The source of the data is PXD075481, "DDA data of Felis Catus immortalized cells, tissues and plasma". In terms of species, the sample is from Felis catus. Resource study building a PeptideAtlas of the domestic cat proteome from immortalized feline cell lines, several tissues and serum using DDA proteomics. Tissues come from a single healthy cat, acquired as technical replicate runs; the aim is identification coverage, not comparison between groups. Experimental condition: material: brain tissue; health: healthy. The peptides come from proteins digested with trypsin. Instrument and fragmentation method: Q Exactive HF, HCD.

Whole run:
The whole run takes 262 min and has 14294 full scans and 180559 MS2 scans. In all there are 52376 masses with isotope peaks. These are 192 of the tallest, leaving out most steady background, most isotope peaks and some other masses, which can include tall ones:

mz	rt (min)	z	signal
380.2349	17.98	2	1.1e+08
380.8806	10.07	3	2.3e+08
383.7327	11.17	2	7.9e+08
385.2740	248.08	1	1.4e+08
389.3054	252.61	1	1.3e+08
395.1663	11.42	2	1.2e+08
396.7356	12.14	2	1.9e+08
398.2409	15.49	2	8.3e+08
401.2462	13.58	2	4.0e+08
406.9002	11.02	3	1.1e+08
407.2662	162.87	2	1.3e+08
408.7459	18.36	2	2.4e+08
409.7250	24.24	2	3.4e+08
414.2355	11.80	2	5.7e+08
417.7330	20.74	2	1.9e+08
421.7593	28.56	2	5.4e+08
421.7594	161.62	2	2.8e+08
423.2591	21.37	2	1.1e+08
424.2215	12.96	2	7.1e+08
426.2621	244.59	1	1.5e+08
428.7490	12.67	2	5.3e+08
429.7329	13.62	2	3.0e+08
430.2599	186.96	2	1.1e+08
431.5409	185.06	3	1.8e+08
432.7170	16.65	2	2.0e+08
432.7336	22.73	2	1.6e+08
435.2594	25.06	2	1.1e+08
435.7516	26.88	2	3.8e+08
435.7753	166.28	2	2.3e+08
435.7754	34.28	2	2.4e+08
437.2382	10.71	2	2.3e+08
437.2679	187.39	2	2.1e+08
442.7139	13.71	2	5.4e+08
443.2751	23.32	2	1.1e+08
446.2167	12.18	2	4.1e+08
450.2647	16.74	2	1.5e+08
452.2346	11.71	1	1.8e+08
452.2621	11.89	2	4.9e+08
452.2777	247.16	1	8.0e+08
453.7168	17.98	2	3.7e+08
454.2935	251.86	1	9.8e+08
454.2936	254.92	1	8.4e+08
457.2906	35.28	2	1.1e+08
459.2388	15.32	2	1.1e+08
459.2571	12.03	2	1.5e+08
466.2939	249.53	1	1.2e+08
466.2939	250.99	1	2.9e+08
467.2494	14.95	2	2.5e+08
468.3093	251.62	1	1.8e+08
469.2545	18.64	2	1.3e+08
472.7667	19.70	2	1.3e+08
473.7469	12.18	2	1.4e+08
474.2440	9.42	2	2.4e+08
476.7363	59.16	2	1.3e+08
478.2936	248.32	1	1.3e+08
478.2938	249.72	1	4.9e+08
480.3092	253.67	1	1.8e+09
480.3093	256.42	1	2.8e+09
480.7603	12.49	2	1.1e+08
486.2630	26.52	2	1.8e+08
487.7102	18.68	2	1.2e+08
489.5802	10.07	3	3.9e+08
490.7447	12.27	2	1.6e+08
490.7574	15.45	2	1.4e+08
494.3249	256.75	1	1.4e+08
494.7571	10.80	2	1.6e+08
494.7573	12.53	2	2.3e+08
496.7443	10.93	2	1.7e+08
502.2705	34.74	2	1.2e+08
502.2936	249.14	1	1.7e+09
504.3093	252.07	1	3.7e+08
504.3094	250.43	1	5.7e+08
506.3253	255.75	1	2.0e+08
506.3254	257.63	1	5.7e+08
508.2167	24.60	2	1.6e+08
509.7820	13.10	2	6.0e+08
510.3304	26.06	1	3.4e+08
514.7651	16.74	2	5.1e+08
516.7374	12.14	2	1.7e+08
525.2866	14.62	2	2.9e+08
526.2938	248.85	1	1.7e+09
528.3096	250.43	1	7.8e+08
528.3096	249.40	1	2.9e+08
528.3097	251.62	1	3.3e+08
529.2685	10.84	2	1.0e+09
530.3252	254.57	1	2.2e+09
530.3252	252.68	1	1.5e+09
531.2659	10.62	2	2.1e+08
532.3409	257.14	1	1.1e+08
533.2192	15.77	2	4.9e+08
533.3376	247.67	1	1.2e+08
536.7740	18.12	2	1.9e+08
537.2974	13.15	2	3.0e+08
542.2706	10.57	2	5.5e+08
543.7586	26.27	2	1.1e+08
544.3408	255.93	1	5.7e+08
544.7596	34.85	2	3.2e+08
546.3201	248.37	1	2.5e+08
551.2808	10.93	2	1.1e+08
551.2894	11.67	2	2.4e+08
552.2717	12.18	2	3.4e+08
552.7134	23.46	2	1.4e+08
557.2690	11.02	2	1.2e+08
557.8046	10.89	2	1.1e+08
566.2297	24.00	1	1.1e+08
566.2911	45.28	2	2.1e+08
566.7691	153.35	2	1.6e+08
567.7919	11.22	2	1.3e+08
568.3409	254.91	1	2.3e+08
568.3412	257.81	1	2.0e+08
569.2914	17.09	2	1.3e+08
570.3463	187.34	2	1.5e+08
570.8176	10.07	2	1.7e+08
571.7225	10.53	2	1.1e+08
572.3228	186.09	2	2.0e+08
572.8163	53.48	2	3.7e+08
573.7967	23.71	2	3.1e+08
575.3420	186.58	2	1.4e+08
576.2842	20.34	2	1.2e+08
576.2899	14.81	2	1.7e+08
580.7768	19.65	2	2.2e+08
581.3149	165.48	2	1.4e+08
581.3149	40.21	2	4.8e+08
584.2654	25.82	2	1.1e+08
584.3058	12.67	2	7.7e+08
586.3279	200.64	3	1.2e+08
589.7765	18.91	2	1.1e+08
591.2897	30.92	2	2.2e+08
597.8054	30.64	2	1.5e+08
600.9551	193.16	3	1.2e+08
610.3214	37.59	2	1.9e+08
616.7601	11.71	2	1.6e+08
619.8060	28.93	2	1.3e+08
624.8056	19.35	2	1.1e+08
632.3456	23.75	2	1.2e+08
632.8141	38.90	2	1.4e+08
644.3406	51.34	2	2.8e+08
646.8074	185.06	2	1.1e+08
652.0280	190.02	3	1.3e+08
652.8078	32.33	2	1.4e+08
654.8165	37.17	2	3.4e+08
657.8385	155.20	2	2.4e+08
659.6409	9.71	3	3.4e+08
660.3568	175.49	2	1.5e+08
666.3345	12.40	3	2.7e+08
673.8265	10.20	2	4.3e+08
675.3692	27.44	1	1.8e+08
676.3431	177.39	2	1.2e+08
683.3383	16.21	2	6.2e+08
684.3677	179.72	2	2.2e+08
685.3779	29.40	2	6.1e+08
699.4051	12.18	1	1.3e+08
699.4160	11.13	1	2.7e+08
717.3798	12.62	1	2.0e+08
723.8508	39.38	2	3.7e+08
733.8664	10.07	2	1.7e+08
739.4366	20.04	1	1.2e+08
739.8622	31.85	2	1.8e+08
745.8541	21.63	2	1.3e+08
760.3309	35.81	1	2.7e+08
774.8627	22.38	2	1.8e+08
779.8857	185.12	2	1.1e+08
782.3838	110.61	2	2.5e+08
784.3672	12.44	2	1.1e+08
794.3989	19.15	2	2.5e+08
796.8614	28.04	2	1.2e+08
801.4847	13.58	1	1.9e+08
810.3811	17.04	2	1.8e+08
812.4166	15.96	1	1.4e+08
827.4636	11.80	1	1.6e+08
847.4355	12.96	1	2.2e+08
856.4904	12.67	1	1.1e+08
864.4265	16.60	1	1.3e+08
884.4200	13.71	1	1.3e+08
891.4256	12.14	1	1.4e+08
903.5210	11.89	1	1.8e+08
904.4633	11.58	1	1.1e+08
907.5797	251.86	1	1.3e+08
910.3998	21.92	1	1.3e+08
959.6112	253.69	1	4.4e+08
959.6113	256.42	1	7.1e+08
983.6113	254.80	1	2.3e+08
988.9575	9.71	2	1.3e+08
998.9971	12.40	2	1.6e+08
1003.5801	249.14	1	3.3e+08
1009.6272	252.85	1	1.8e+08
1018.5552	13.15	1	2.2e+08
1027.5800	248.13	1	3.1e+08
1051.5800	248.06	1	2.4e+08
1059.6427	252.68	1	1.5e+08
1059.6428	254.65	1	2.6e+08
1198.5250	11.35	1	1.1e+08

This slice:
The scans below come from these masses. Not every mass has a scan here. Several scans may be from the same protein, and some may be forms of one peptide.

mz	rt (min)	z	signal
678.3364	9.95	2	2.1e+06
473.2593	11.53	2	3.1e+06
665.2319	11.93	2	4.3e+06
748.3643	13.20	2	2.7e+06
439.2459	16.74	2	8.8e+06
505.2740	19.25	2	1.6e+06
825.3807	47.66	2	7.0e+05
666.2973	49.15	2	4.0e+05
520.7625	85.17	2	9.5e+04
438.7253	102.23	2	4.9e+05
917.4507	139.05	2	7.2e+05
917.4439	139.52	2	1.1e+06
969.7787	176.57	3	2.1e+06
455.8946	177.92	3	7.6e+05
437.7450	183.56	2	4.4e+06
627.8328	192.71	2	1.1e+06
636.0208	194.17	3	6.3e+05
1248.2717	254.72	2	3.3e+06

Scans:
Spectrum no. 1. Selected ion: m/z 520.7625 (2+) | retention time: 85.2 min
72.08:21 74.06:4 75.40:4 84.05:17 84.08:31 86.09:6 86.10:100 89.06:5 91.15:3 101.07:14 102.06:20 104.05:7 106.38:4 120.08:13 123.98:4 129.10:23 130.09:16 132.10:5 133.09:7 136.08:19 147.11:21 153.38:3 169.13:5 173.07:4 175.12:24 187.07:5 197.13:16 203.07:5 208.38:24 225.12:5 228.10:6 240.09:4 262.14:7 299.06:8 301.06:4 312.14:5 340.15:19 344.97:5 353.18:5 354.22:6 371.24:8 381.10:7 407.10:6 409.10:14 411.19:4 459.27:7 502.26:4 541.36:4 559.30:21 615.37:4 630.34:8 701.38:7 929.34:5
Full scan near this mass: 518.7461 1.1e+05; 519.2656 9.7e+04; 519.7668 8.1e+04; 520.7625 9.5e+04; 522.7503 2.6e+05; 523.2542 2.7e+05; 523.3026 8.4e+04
Assignment: [Gln->pyro-Glu]-QDLAAGMPVR
Conf.: secure, 98%
Explained peaks:
72.08,immonium V
84.05,a1
86.10,immonium L/I
101.07,immonium Q
104.05,immonium M
169.13,internal PV-28
175.12,y1
197.13,internal PV
340.15,b3
354.22,y3-17
371.24,y3
411.19,b4
559.30,y5
630.34,y6

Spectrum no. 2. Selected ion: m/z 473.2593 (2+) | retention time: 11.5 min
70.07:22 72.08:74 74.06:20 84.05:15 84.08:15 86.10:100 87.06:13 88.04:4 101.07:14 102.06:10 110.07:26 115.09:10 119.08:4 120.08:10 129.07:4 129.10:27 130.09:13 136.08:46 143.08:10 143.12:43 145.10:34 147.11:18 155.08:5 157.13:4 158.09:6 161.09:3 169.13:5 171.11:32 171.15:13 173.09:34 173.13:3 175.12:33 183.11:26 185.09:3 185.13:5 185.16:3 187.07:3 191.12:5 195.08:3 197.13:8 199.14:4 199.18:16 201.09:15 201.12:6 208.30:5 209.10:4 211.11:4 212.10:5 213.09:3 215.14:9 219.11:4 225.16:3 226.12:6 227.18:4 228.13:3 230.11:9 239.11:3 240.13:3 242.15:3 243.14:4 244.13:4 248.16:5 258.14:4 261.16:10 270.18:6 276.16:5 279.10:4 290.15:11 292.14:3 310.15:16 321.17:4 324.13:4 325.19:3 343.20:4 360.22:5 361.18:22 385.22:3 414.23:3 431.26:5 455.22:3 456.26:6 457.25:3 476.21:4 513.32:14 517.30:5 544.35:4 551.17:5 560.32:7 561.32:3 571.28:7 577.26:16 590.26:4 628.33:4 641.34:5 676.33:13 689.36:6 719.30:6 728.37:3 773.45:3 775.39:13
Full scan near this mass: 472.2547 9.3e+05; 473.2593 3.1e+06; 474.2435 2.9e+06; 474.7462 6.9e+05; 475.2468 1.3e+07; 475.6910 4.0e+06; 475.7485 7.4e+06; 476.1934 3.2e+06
Assignment: AVVVTDGER
Conf.: probable, 85%
Alternative assignments: other - outside chance, 15%
Explained peaks:
72.08,immonium V
74.06,immonium T
84.05,immonium E-18
88.04,immonium D
102.06,immonium E
143.12,a2
158.09,y1-17
171.11,b2
175.12,y1
270.18,b3
361.18,y3
476.21,y4
577.26,y5
676.33,y6
775.39,y7
Looks chimeric with: TATQLAVNK [z=2] - y1 147.11, b2 173.09, y2 261.16, y3 360.22, y4 431.26, y5 544.35, y7 773.45

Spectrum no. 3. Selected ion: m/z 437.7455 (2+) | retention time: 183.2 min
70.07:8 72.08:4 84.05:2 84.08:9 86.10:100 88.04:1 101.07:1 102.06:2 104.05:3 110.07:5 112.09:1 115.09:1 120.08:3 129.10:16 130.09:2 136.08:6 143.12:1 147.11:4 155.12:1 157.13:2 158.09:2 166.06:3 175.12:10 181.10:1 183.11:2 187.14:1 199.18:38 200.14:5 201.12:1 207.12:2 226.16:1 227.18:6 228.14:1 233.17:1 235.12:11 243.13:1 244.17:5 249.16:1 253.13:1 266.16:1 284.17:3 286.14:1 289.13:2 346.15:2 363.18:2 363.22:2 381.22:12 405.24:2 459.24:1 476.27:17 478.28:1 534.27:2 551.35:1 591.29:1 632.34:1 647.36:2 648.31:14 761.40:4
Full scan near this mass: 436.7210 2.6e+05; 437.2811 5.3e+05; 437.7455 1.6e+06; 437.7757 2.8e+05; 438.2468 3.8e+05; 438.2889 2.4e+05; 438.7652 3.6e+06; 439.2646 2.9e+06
Assignment: LLGDLGMR
Conf.: secure, 99%
Explained peaks:
86.10,immonium L/I
88.04,immonium D
104.05,immonium M
112.09,immonium R-17
158.09,y1-17
175.12,y1
199.18,a2
227.18,b2
286.14,internal LGD
289.13,y2-17
346.15,y3-17
363.18,y3
459.24,y4-17
476.27,y4
591.29,y5
648.31,y6
761.40,y7

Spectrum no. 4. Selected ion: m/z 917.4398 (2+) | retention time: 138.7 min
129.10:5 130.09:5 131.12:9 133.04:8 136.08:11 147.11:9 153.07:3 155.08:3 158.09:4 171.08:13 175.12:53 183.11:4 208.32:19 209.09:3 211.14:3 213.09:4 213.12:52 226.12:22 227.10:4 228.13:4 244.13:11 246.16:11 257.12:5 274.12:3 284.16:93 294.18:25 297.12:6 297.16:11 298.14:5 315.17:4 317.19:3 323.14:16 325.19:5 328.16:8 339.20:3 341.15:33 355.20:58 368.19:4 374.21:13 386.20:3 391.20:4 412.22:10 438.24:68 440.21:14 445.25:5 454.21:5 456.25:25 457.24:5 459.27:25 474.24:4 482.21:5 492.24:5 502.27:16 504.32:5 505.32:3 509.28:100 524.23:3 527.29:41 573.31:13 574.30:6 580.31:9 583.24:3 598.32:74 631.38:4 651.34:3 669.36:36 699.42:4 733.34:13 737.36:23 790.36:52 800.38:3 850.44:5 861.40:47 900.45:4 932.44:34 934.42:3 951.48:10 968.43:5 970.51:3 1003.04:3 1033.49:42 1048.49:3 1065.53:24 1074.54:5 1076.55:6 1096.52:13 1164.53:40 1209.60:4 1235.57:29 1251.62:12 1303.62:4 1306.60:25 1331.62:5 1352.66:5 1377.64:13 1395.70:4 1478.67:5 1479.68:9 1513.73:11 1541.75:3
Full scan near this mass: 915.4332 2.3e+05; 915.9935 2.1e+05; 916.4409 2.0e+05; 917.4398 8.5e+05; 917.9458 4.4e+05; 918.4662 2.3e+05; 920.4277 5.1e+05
Assignment: [Gln->pyro-Glu]-QPLC[Carbamidomethyl]TSVNTIYDNAVR
Conf.: probable, 90%
Explained peaks:
133.04,immonium C(cam)
136.08,immonium Y
158.09,y1-17
175.12,y1
209.09,b2
294.18,a3
454.21,a4
459.27,y4
482.21,b4
574.30,y5
583.24,b5
737.36,y6
850.44,y7
951.48,y8
1048.49,y9-17
1065.53,y9
1251.62,y11
1352.66,y12

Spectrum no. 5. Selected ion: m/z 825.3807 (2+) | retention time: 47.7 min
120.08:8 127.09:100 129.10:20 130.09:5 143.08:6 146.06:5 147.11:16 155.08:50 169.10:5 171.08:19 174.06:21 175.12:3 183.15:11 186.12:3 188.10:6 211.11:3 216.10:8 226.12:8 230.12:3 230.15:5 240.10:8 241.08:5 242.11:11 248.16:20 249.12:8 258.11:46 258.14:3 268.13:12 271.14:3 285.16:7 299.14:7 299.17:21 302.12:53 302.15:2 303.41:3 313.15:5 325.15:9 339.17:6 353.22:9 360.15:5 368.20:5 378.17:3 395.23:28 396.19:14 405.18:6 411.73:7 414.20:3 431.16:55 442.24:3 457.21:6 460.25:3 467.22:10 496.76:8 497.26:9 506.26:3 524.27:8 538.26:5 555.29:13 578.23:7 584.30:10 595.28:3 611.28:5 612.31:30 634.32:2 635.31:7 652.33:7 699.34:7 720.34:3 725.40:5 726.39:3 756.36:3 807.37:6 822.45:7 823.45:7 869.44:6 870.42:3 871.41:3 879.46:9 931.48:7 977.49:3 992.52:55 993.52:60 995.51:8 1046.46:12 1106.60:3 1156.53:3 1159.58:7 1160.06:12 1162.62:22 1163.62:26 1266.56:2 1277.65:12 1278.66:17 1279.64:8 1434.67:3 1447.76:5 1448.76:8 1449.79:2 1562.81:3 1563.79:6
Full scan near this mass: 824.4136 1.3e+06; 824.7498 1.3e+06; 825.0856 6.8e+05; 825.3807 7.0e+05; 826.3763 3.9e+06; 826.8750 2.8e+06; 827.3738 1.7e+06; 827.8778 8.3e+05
Assignment: SQPAGMTSAVMEAGNAK
Conf.: probable, 90%
Explained peaks:
129.10,y1-18
130.09,y1-17
147.11,y1
188.10,a2
216.10,b2
285.16,a3
313.15,b3
460.25,y5
720.34,y7
977.49,y10
1266.56,y13
1434.67,y15

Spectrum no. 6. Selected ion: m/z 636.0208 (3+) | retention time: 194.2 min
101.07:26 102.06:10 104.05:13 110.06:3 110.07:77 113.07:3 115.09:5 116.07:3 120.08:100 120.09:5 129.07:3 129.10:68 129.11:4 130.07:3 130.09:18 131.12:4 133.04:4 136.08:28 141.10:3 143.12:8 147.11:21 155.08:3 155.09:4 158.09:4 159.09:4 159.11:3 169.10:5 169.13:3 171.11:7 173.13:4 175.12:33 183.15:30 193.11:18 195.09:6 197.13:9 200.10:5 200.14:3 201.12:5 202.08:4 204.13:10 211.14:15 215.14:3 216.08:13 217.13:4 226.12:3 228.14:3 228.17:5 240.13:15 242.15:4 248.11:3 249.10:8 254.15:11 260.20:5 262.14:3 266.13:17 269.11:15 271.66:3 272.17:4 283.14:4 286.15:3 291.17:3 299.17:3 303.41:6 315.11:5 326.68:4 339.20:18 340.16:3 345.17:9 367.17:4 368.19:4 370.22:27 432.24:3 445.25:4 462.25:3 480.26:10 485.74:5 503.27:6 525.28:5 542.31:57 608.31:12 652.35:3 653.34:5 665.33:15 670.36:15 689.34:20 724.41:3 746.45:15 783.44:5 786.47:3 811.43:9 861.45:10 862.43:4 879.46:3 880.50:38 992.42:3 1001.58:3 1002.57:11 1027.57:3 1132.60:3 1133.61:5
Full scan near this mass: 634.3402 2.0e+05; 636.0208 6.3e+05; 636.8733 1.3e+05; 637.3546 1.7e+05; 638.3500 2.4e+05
Assignment: HQTLQGLTFPLQPAAQR
Conf.: secure, 99%
Explained peaks:
101.07,immonium Q
110.07,immonium H
120.08,immonium F
129.11,immonium R
141.10,internal PA-28
143.12,internal GL-28
158.09,y1-17
169.10,internal PA
171.11,internal GL
175.12,y1
183.15,internal PL-28
197.13,internal TL-18
200.10,internal AQ
211.14,internal PL
215.14,internal TL
226.12,internal QP
240.13,internal PAA
242.15,internal LQ
248.11,b2-18
249.10,b2-17
266.13,b2
271.66,y5(2+)
286.15,y2-17
299.17,internal LQG
339.20,internal PLQ
367.17,b3
432.24,y8-17(2+)
445.25,y4
462.25,b4-18
480.26,b4
525.28,y5-17
542.31,y5
608.31,b5
653.34,y6-17
665.33,b6
670.36,y6
783.44,y7
861.45,b8-18
862.43,b8-17
879.46,b8
880.50,y8
1027.57,y9

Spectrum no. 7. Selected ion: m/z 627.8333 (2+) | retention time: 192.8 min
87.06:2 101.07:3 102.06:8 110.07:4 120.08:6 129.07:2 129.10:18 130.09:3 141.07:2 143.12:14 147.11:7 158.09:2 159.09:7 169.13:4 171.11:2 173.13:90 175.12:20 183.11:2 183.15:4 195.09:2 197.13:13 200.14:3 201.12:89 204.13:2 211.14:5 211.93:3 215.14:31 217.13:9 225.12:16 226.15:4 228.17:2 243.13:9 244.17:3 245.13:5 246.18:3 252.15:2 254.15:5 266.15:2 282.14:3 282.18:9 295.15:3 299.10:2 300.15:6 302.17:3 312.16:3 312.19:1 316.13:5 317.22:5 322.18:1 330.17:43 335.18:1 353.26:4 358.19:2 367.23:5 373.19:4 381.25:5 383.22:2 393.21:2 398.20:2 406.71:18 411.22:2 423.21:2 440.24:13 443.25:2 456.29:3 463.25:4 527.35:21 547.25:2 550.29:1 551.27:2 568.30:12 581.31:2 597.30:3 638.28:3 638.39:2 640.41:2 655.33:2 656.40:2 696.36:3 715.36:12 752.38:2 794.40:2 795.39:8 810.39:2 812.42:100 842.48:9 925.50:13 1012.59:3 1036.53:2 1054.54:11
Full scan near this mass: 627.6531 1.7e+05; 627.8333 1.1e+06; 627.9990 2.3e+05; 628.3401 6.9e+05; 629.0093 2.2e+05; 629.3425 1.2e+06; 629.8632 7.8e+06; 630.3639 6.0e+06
Assignment: SLELPFQGAHR
Conf.: secure, 99%
Explained peaks:
101.07,immonium Q
102.06,immonium E
110.07,immonium H
120.08,immonium F
129.07,internal GA
158.09,y1-17
173.13,a2
175.12,y1
183.11,b2-18
183.15,internal LP-28
201.12,b2
211.14,internal LP
217.13,internal PF-28
245.13,internal PF
295.15,y2-17
302.17,a3
312.16,b3-18
330.17,b3
358.19,y6(2+)
373.19,internal PFQ
383.22,y3
406.71,y7(2+)
423.21,y4-17
440.24,y4
443.25,b4
463.25,y8(2+)
551.27,y5-17
568.30,y5
715.36,y6
795.39,y7-17
812.42,y7
925.50,y8
1036.53,y9-18
1054.54,y9
Looks chimeric with: ELGIWEPLAVK [z=2] - y1 147.11, b2 243.13, y2 246.18, b3 300.15, y3 317.22, y5 527.35, y6 656.40, y7 842.48, y9 1012.59

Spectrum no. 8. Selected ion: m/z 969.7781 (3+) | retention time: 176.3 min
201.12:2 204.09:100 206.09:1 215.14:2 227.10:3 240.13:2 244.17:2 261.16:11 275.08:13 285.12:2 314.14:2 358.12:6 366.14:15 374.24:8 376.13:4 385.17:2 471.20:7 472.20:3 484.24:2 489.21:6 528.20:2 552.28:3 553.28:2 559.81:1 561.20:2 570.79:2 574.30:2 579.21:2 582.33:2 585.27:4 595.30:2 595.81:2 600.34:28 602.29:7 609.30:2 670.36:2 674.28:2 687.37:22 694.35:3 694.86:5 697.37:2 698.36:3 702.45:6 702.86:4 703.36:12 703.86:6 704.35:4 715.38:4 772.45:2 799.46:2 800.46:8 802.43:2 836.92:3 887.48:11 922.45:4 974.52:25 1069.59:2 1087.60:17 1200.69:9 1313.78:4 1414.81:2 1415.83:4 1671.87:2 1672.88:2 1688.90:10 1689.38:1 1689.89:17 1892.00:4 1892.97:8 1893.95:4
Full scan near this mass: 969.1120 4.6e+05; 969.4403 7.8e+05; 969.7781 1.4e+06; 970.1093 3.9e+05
Assignment: unknown

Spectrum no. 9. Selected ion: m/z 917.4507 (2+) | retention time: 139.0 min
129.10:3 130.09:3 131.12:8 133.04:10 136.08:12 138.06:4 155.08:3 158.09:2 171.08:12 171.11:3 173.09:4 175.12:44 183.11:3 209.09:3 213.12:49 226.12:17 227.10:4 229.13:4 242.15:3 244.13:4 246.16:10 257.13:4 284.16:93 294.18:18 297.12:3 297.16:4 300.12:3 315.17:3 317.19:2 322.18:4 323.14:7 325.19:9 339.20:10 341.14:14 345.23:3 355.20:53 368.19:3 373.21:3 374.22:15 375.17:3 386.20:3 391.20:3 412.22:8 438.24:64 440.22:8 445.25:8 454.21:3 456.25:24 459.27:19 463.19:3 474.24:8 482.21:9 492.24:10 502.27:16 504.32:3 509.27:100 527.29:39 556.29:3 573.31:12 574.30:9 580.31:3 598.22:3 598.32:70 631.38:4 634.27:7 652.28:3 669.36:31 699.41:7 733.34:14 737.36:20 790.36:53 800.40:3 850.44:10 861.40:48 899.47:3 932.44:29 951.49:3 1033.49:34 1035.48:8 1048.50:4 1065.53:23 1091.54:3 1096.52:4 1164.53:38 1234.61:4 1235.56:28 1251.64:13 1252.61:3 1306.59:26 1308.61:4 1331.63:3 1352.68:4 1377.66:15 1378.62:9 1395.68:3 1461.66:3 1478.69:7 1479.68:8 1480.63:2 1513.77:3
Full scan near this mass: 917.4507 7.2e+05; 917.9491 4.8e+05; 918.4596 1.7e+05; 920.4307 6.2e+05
Same precursor as scan 4 and at about the same time. Shared peaks include scan 4's y4, y5, y6, y7, y8, y9, y11 and y12.
Assignment: [Gln->pyro-Glu]-QPLC[Carbamidomethyl]TSVNTIYDNAVR
Conf.: probable, 95%
Explained peaks:
133.04,immonium C(cam)
136.08,immonium Y
158.09,y1-17
175.12,y1
209.09,b2
294.18,a3
322.18,b3
345.23,y3
454.21,a4
459.27,y4
482.21,b4
556.29,y5-18
574.30,y5
652.28,b6-18
737.36,y6
850.44,y7
951.49,y8
1048.50,y9-17
1065.53,y9
1234.61,y11-17
1251.64,y11
1352.68,y12

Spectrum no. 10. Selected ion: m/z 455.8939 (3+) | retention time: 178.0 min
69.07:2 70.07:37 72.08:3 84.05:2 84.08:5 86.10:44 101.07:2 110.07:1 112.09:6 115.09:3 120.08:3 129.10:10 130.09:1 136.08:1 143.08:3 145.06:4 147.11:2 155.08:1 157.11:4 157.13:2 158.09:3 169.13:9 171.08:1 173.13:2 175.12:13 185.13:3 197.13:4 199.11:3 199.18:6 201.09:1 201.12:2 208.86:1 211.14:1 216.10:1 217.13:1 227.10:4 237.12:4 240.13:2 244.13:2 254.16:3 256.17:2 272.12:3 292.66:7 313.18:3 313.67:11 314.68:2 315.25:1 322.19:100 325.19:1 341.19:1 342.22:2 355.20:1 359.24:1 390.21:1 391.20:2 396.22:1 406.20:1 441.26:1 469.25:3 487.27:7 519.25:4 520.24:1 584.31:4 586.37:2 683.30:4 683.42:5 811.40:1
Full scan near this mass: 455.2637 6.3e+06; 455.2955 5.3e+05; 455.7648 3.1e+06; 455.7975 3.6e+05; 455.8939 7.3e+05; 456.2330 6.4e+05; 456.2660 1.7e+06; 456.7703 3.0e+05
Assignment: ISGAPEKYESER
Conf.: secure, 99%
Explained peaks:
70.07,immonium P
84.05,immonium E-18
84.08,immonium K-17
86.10,immonium L/I
112.09,immonium R-17
136.08,immonium Y
157.11,y1-18
158.09,y1-17
173.13,a2
175.12,y1
201.12,b2
216.10,internal SGA
240.13,b3-18
355.20,internal PEK
391.20,y3
406.20,y6(2+)
519.25,y8(2+)
520.24,y4
683.30,y5
811.40,y6

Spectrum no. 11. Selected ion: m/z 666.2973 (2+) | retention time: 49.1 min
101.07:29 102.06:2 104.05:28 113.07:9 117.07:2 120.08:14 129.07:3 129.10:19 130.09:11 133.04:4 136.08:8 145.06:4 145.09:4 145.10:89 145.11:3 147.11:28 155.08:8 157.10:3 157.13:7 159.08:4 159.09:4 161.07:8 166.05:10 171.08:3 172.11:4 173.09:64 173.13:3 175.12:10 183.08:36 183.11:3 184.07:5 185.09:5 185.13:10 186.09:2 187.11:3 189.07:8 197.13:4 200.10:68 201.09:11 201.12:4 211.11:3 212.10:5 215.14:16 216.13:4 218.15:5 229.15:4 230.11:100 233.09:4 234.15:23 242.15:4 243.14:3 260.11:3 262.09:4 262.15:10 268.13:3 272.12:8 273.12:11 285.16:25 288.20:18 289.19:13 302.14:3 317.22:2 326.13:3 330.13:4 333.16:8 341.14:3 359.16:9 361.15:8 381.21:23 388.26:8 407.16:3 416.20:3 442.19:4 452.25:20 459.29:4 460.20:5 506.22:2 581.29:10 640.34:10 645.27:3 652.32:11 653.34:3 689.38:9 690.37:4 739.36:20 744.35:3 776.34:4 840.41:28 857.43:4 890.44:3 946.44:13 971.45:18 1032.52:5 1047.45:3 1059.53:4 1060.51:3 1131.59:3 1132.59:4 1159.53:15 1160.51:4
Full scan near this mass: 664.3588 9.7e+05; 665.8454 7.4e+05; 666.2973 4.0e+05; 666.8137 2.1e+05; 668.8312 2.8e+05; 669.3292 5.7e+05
Assignment: TAGMMTSAEAFSK
Conf.: secure, 99%
Explained peaks:
101.07,internal AG-28
102.06,immonium E
104.05,immonium M
120.08,immonium F
129.07,internal AG
129.10,y1-18
130.09,y1-17
145.10,a2
147.11,y1
155.08,b2-18
159.08,internal SA
161.07,internal GM-28
173.09,b2
183.08,internal AE-18
189.07,internal GM
201.09,internal AE
212.10,b3-18
216.13,y2-18
230.11,b3
233.09,internal MT
234.15,y2
260.11,internal AGM
272.12,internal AEA
333.16,a4
359.16,internal SAEA
361.15,b4
381.21,y3
452.25,y4
581.29,y5
652.32,y6
739.36,y7
840.41,y8
971.45,y9
1159.53,y11

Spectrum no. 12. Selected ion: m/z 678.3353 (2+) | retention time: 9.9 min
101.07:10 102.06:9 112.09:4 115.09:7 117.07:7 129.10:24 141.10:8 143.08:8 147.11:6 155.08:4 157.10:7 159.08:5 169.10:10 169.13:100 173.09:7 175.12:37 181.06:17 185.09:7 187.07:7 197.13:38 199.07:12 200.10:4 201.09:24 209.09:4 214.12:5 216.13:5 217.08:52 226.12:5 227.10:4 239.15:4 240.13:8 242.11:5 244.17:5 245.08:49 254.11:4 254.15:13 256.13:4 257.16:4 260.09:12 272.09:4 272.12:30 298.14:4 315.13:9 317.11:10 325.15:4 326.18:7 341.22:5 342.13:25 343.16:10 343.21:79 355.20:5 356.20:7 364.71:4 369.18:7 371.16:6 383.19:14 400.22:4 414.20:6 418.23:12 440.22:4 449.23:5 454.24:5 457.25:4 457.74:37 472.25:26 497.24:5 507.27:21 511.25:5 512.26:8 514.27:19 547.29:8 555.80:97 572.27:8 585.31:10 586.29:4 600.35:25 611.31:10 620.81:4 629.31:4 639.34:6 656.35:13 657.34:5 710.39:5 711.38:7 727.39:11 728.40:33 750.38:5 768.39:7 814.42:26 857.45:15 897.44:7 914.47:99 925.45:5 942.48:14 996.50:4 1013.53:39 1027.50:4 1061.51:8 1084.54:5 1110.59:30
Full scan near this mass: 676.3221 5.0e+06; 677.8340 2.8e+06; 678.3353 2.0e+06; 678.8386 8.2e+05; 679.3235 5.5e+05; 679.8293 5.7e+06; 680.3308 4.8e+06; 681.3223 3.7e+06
Assignment: AEAAAQSAAAGPQGR
Conf.: secure, 99%
Explained peaks:
101.07,immonium Q
102.06,immonium E
112.09,immonium R-17
173.09,a2
175.12,y1
201.09,b2
254.11,b3-18
272.12,b3
325.15,b4-18
343.16,b4
414.20,b5
440.22,y4-17
457.25,y4
497.24,y5-17
514.27,y5
585.31,y6
656.35,y7
727.39,y8
814.42,y9
925.45,y10-17
942.48,y10
996.50,y11-17
1084.54,y12
Looks chimeric with: DEPVGEQKEPAR [z=2] - b2 245.08, b3 342.13, y3 343.21, y4 472.25, y5 600.35, y6 728.40, y7 857.45, y8 914.47, y10 1110.59

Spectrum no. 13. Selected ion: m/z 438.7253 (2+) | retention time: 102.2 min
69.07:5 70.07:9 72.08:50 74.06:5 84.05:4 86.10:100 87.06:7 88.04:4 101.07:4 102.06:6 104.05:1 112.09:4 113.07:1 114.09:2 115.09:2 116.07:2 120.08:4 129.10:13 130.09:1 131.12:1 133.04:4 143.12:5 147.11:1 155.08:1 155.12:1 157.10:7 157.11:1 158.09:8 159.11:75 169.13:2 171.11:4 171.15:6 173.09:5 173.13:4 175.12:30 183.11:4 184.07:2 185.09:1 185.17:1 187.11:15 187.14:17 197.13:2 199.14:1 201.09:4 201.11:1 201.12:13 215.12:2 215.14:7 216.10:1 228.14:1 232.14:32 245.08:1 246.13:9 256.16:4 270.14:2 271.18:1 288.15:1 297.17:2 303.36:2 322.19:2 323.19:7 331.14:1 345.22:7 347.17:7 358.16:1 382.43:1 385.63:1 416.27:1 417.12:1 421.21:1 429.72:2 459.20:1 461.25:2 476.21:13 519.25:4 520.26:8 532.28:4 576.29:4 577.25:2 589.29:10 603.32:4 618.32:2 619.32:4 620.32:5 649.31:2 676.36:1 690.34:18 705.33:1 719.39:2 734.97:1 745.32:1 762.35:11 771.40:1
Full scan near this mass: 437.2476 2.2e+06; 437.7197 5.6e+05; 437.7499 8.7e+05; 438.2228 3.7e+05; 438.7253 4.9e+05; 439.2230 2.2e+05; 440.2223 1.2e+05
Assignment: SVTLEDGR
Conf.: secure, 99%
Explained peaks:
72.08,immonium V
74.06,immonium T
84.05,immonium E-18
86.10,immonium L/I
88.04,immonium D
102.06,immonium E
112.09,immonium R-17
157.11,y1-18
158.09,y1-17
159.11,a2
173.13,internal VT-28
175.12,y1
183.11,internal VT-18
187.11,b2
187.14,internal TL-28
197.13,internal TL-18
201.12,internal VT
215.12,y2-17
215.14,internal TL
232.14,y2
245.08,internal ED
270.14,b3-18
288.15,b3
347.17,y3
429.72,precursor-18(2+)
476.21,y4
589.29,y5
690.34,y6
771.40,y7-18

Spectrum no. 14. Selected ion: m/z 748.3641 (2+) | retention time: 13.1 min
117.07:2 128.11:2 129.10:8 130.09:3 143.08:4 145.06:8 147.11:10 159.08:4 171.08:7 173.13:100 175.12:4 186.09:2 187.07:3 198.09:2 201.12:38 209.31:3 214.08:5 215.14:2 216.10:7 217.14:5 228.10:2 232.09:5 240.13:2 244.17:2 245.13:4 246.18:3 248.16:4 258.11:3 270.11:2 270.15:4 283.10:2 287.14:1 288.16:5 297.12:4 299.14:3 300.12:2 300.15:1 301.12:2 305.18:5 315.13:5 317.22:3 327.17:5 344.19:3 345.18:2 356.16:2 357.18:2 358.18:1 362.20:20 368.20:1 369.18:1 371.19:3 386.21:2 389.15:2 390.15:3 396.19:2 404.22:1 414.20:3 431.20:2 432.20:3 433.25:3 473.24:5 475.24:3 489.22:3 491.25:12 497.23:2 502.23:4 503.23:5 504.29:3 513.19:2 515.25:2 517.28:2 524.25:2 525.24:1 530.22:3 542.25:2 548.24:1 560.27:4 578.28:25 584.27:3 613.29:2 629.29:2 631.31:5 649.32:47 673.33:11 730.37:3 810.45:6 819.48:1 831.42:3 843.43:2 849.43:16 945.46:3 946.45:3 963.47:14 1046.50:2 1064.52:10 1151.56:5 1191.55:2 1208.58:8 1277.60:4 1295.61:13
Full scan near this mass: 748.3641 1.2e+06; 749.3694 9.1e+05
Assignment: SLSGSTNTVASEGGTK
Conf.: secure, 99%
Explained peaks:
117.07,internal SG-28
129.10,y1-18
130.09,y1-17
145.06,internal SG
147.11,y1
159.08,internal AS
173.13,a2
187.07,internal EG
198.09,internal TN-18
201.12,b2
214.08,internal SGS-18
216.10,internal TN
232.09,internal SGS
248.16,y2
270.15,b3-18
288.16,b3
305.18,y3
327.17,b4-18
344.19,y4-18
345.18,b4
362.20,y4
386.21,internal NTVA
414.20,b5-18
473.24,y5-18
491.25,y5
515.25,b6-18
524.25,y11-17(2+)
560.27,y6-18
578.28,y6
629.29,b7-18
631.31,y7-18
649.32,y7
730.37,y8-18
831.42,y9-18
849.43,y9
945.46,y10-18
946.45,y10-17
963.47,y10
1046.50,y11-18
1064.52,y11
1151.56,y12
1191.55,b13
1208.58,y13
1277.60,y14-18
1295.61,y14

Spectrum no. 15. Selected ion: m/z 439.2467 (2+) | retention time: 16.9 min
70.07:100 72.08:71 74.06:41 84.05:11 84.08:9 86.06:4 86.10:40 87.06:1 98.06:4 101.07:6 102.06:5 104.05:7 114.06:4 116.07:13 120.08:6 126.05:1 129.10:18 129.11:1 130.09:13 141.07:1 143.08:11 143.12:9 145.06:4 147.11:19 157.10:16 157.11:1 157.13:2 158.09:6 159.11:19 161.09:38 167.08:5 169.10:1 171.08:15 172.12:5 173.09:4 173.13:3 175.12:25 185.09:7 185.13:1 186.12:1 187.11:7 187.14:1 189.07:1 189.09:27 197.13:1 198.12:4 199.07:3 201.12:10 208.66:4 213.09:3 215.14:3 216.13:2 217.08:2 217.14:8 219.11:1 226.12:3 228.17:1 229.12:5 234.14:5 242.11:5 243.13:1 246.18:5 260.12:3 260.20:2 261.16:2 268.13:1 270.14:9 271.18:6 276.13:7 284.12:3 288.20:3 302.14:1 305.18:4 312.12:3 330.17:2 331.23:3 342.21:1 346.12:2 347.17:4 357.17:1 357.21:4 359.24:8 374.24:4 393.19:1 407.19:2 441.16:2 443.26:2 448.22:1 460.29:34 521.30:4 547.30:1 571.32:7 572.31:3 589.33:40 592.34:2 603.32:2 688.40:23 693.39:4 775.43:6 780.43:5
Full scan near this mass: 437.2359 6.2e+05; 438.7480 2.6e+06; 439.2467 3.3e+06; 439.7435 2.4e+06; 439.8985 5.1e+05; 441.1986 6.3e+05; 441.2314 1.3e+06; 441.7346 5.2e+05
Assignment: unknown
Seems to contain ions of: TSVETALR [z=2] - y1 175.12, b2 189.09, y2 288.20, y3 359.24, y4 460.29, y5 589.33, y6 688.40, y7 775.43

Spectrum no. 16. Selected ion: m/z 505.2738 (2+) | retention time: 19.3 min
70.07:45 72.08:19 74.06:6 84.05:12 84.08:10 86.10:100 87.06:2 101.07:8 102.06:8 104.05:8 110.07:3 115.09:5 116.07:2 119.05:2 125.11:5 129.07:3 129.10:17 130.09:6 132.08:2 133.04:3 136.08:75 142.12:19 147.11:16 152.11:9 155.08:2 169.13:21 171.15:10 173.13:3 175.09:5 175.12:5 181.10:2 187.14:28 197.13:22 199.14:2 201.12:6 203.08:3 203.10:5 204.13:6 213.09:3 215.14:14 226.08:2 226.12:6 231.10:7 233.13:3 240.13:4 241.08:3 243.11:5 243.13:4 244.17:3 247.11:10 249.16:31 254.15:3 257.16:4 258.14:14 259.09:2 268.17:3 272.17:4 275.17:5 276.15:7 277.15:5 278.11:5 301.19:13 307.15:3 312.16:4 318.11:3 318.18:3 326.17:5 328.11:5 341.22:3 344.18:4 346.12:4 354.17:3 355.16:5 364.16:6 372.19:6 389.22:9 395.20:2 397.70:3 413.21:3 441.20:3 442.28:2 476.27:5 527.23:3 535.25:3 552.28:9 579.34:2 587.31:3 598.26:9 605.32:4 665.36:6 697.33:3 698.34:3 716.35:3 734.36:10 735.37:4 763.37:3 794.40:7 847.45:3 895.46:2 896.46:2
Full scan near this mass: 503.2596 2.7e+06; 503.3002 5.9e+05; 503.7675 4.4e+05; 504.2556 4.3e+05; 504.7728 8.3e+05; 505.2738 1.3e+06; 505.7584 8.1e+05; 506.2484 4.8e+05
Assignment: not identified
Seems to contain ions of: LTELYNQK [z=2] - y1 147.11, b2 215.14, y2 275.17, b3 344.18, y3 389.22, y4 552.28, y5 665.36, y6 794.40, y7 895.46

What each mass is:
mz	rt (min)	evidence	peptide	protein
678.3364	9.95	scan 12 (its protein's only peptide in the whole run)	AEAAAQSAAAGPQGR	Carbohydrate kinase FGGY N-terminal domain-containing protein (A0ABI7ZVS4) (rests on one peptide)
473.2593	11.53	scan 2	AVVVTDGER	ME3
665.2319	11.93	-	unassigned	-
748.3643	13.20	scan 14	SLSGSTNTVASEGGTK	STXBP5L
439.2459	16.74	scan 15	unassigned	-
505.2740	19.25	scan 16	unassigned	-
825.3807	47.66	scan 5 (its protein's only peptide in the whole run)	SQPAGMTSAVMEAGNAK	PLRG1 (rests on one peptide)
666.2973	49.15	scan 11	TAGMMTSAEAFSK	STXBP5L
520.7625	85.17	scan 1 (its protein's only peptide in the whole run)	[Gln->pyro-Glu]-QDLAAGMPVR	ZYG11B (rests on one peptide)
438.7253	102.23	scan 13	SVTLEDGR	ME3
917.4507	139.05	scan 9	[Gln->pyro-Glu]-QPLC[Carbamidomethyl]TSVNTIYDNAVR	LRRC59
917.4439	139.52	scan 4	[Gln->pyro-Glu]-QPLC[Carbamidomethyl]TSVNTIYDNAVR	LRRC59
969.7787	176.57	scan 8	unassigned	-
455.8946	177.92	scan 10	ISGAPEKYESER	MAG
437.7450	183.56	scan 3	LLGDLGMR	MAG
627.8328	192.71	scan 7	SLELPFQGAHR	MAG
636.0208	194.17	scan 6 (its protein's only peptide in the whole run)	HQTLQGLTFPLQPAAQR	TWF2 (rests on one peptide)
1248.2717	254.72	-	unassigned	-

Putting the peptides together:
- Scans 2 and 13: 2 peptides of Malic enzyme (ME3, A0ABI7YKI8). These scans cover residues 280-288 and 571-578 of its 702 residues.
- Scans 3, 7 and 10: 3 peptides of Ig-like domain-containing protein (MAG, A0ABI7YTL6). These scans cover residues 91-98, 498-508 and 564-575 of its 626 residues.
- Scans 11 and 14: 2 peptides of V-SNARE coiled-coil homology domain-containing protein (STXBP5L, A0ABI7YKX5). These scans cover residues 588-603 and 1155-1167 of its 1184 residues.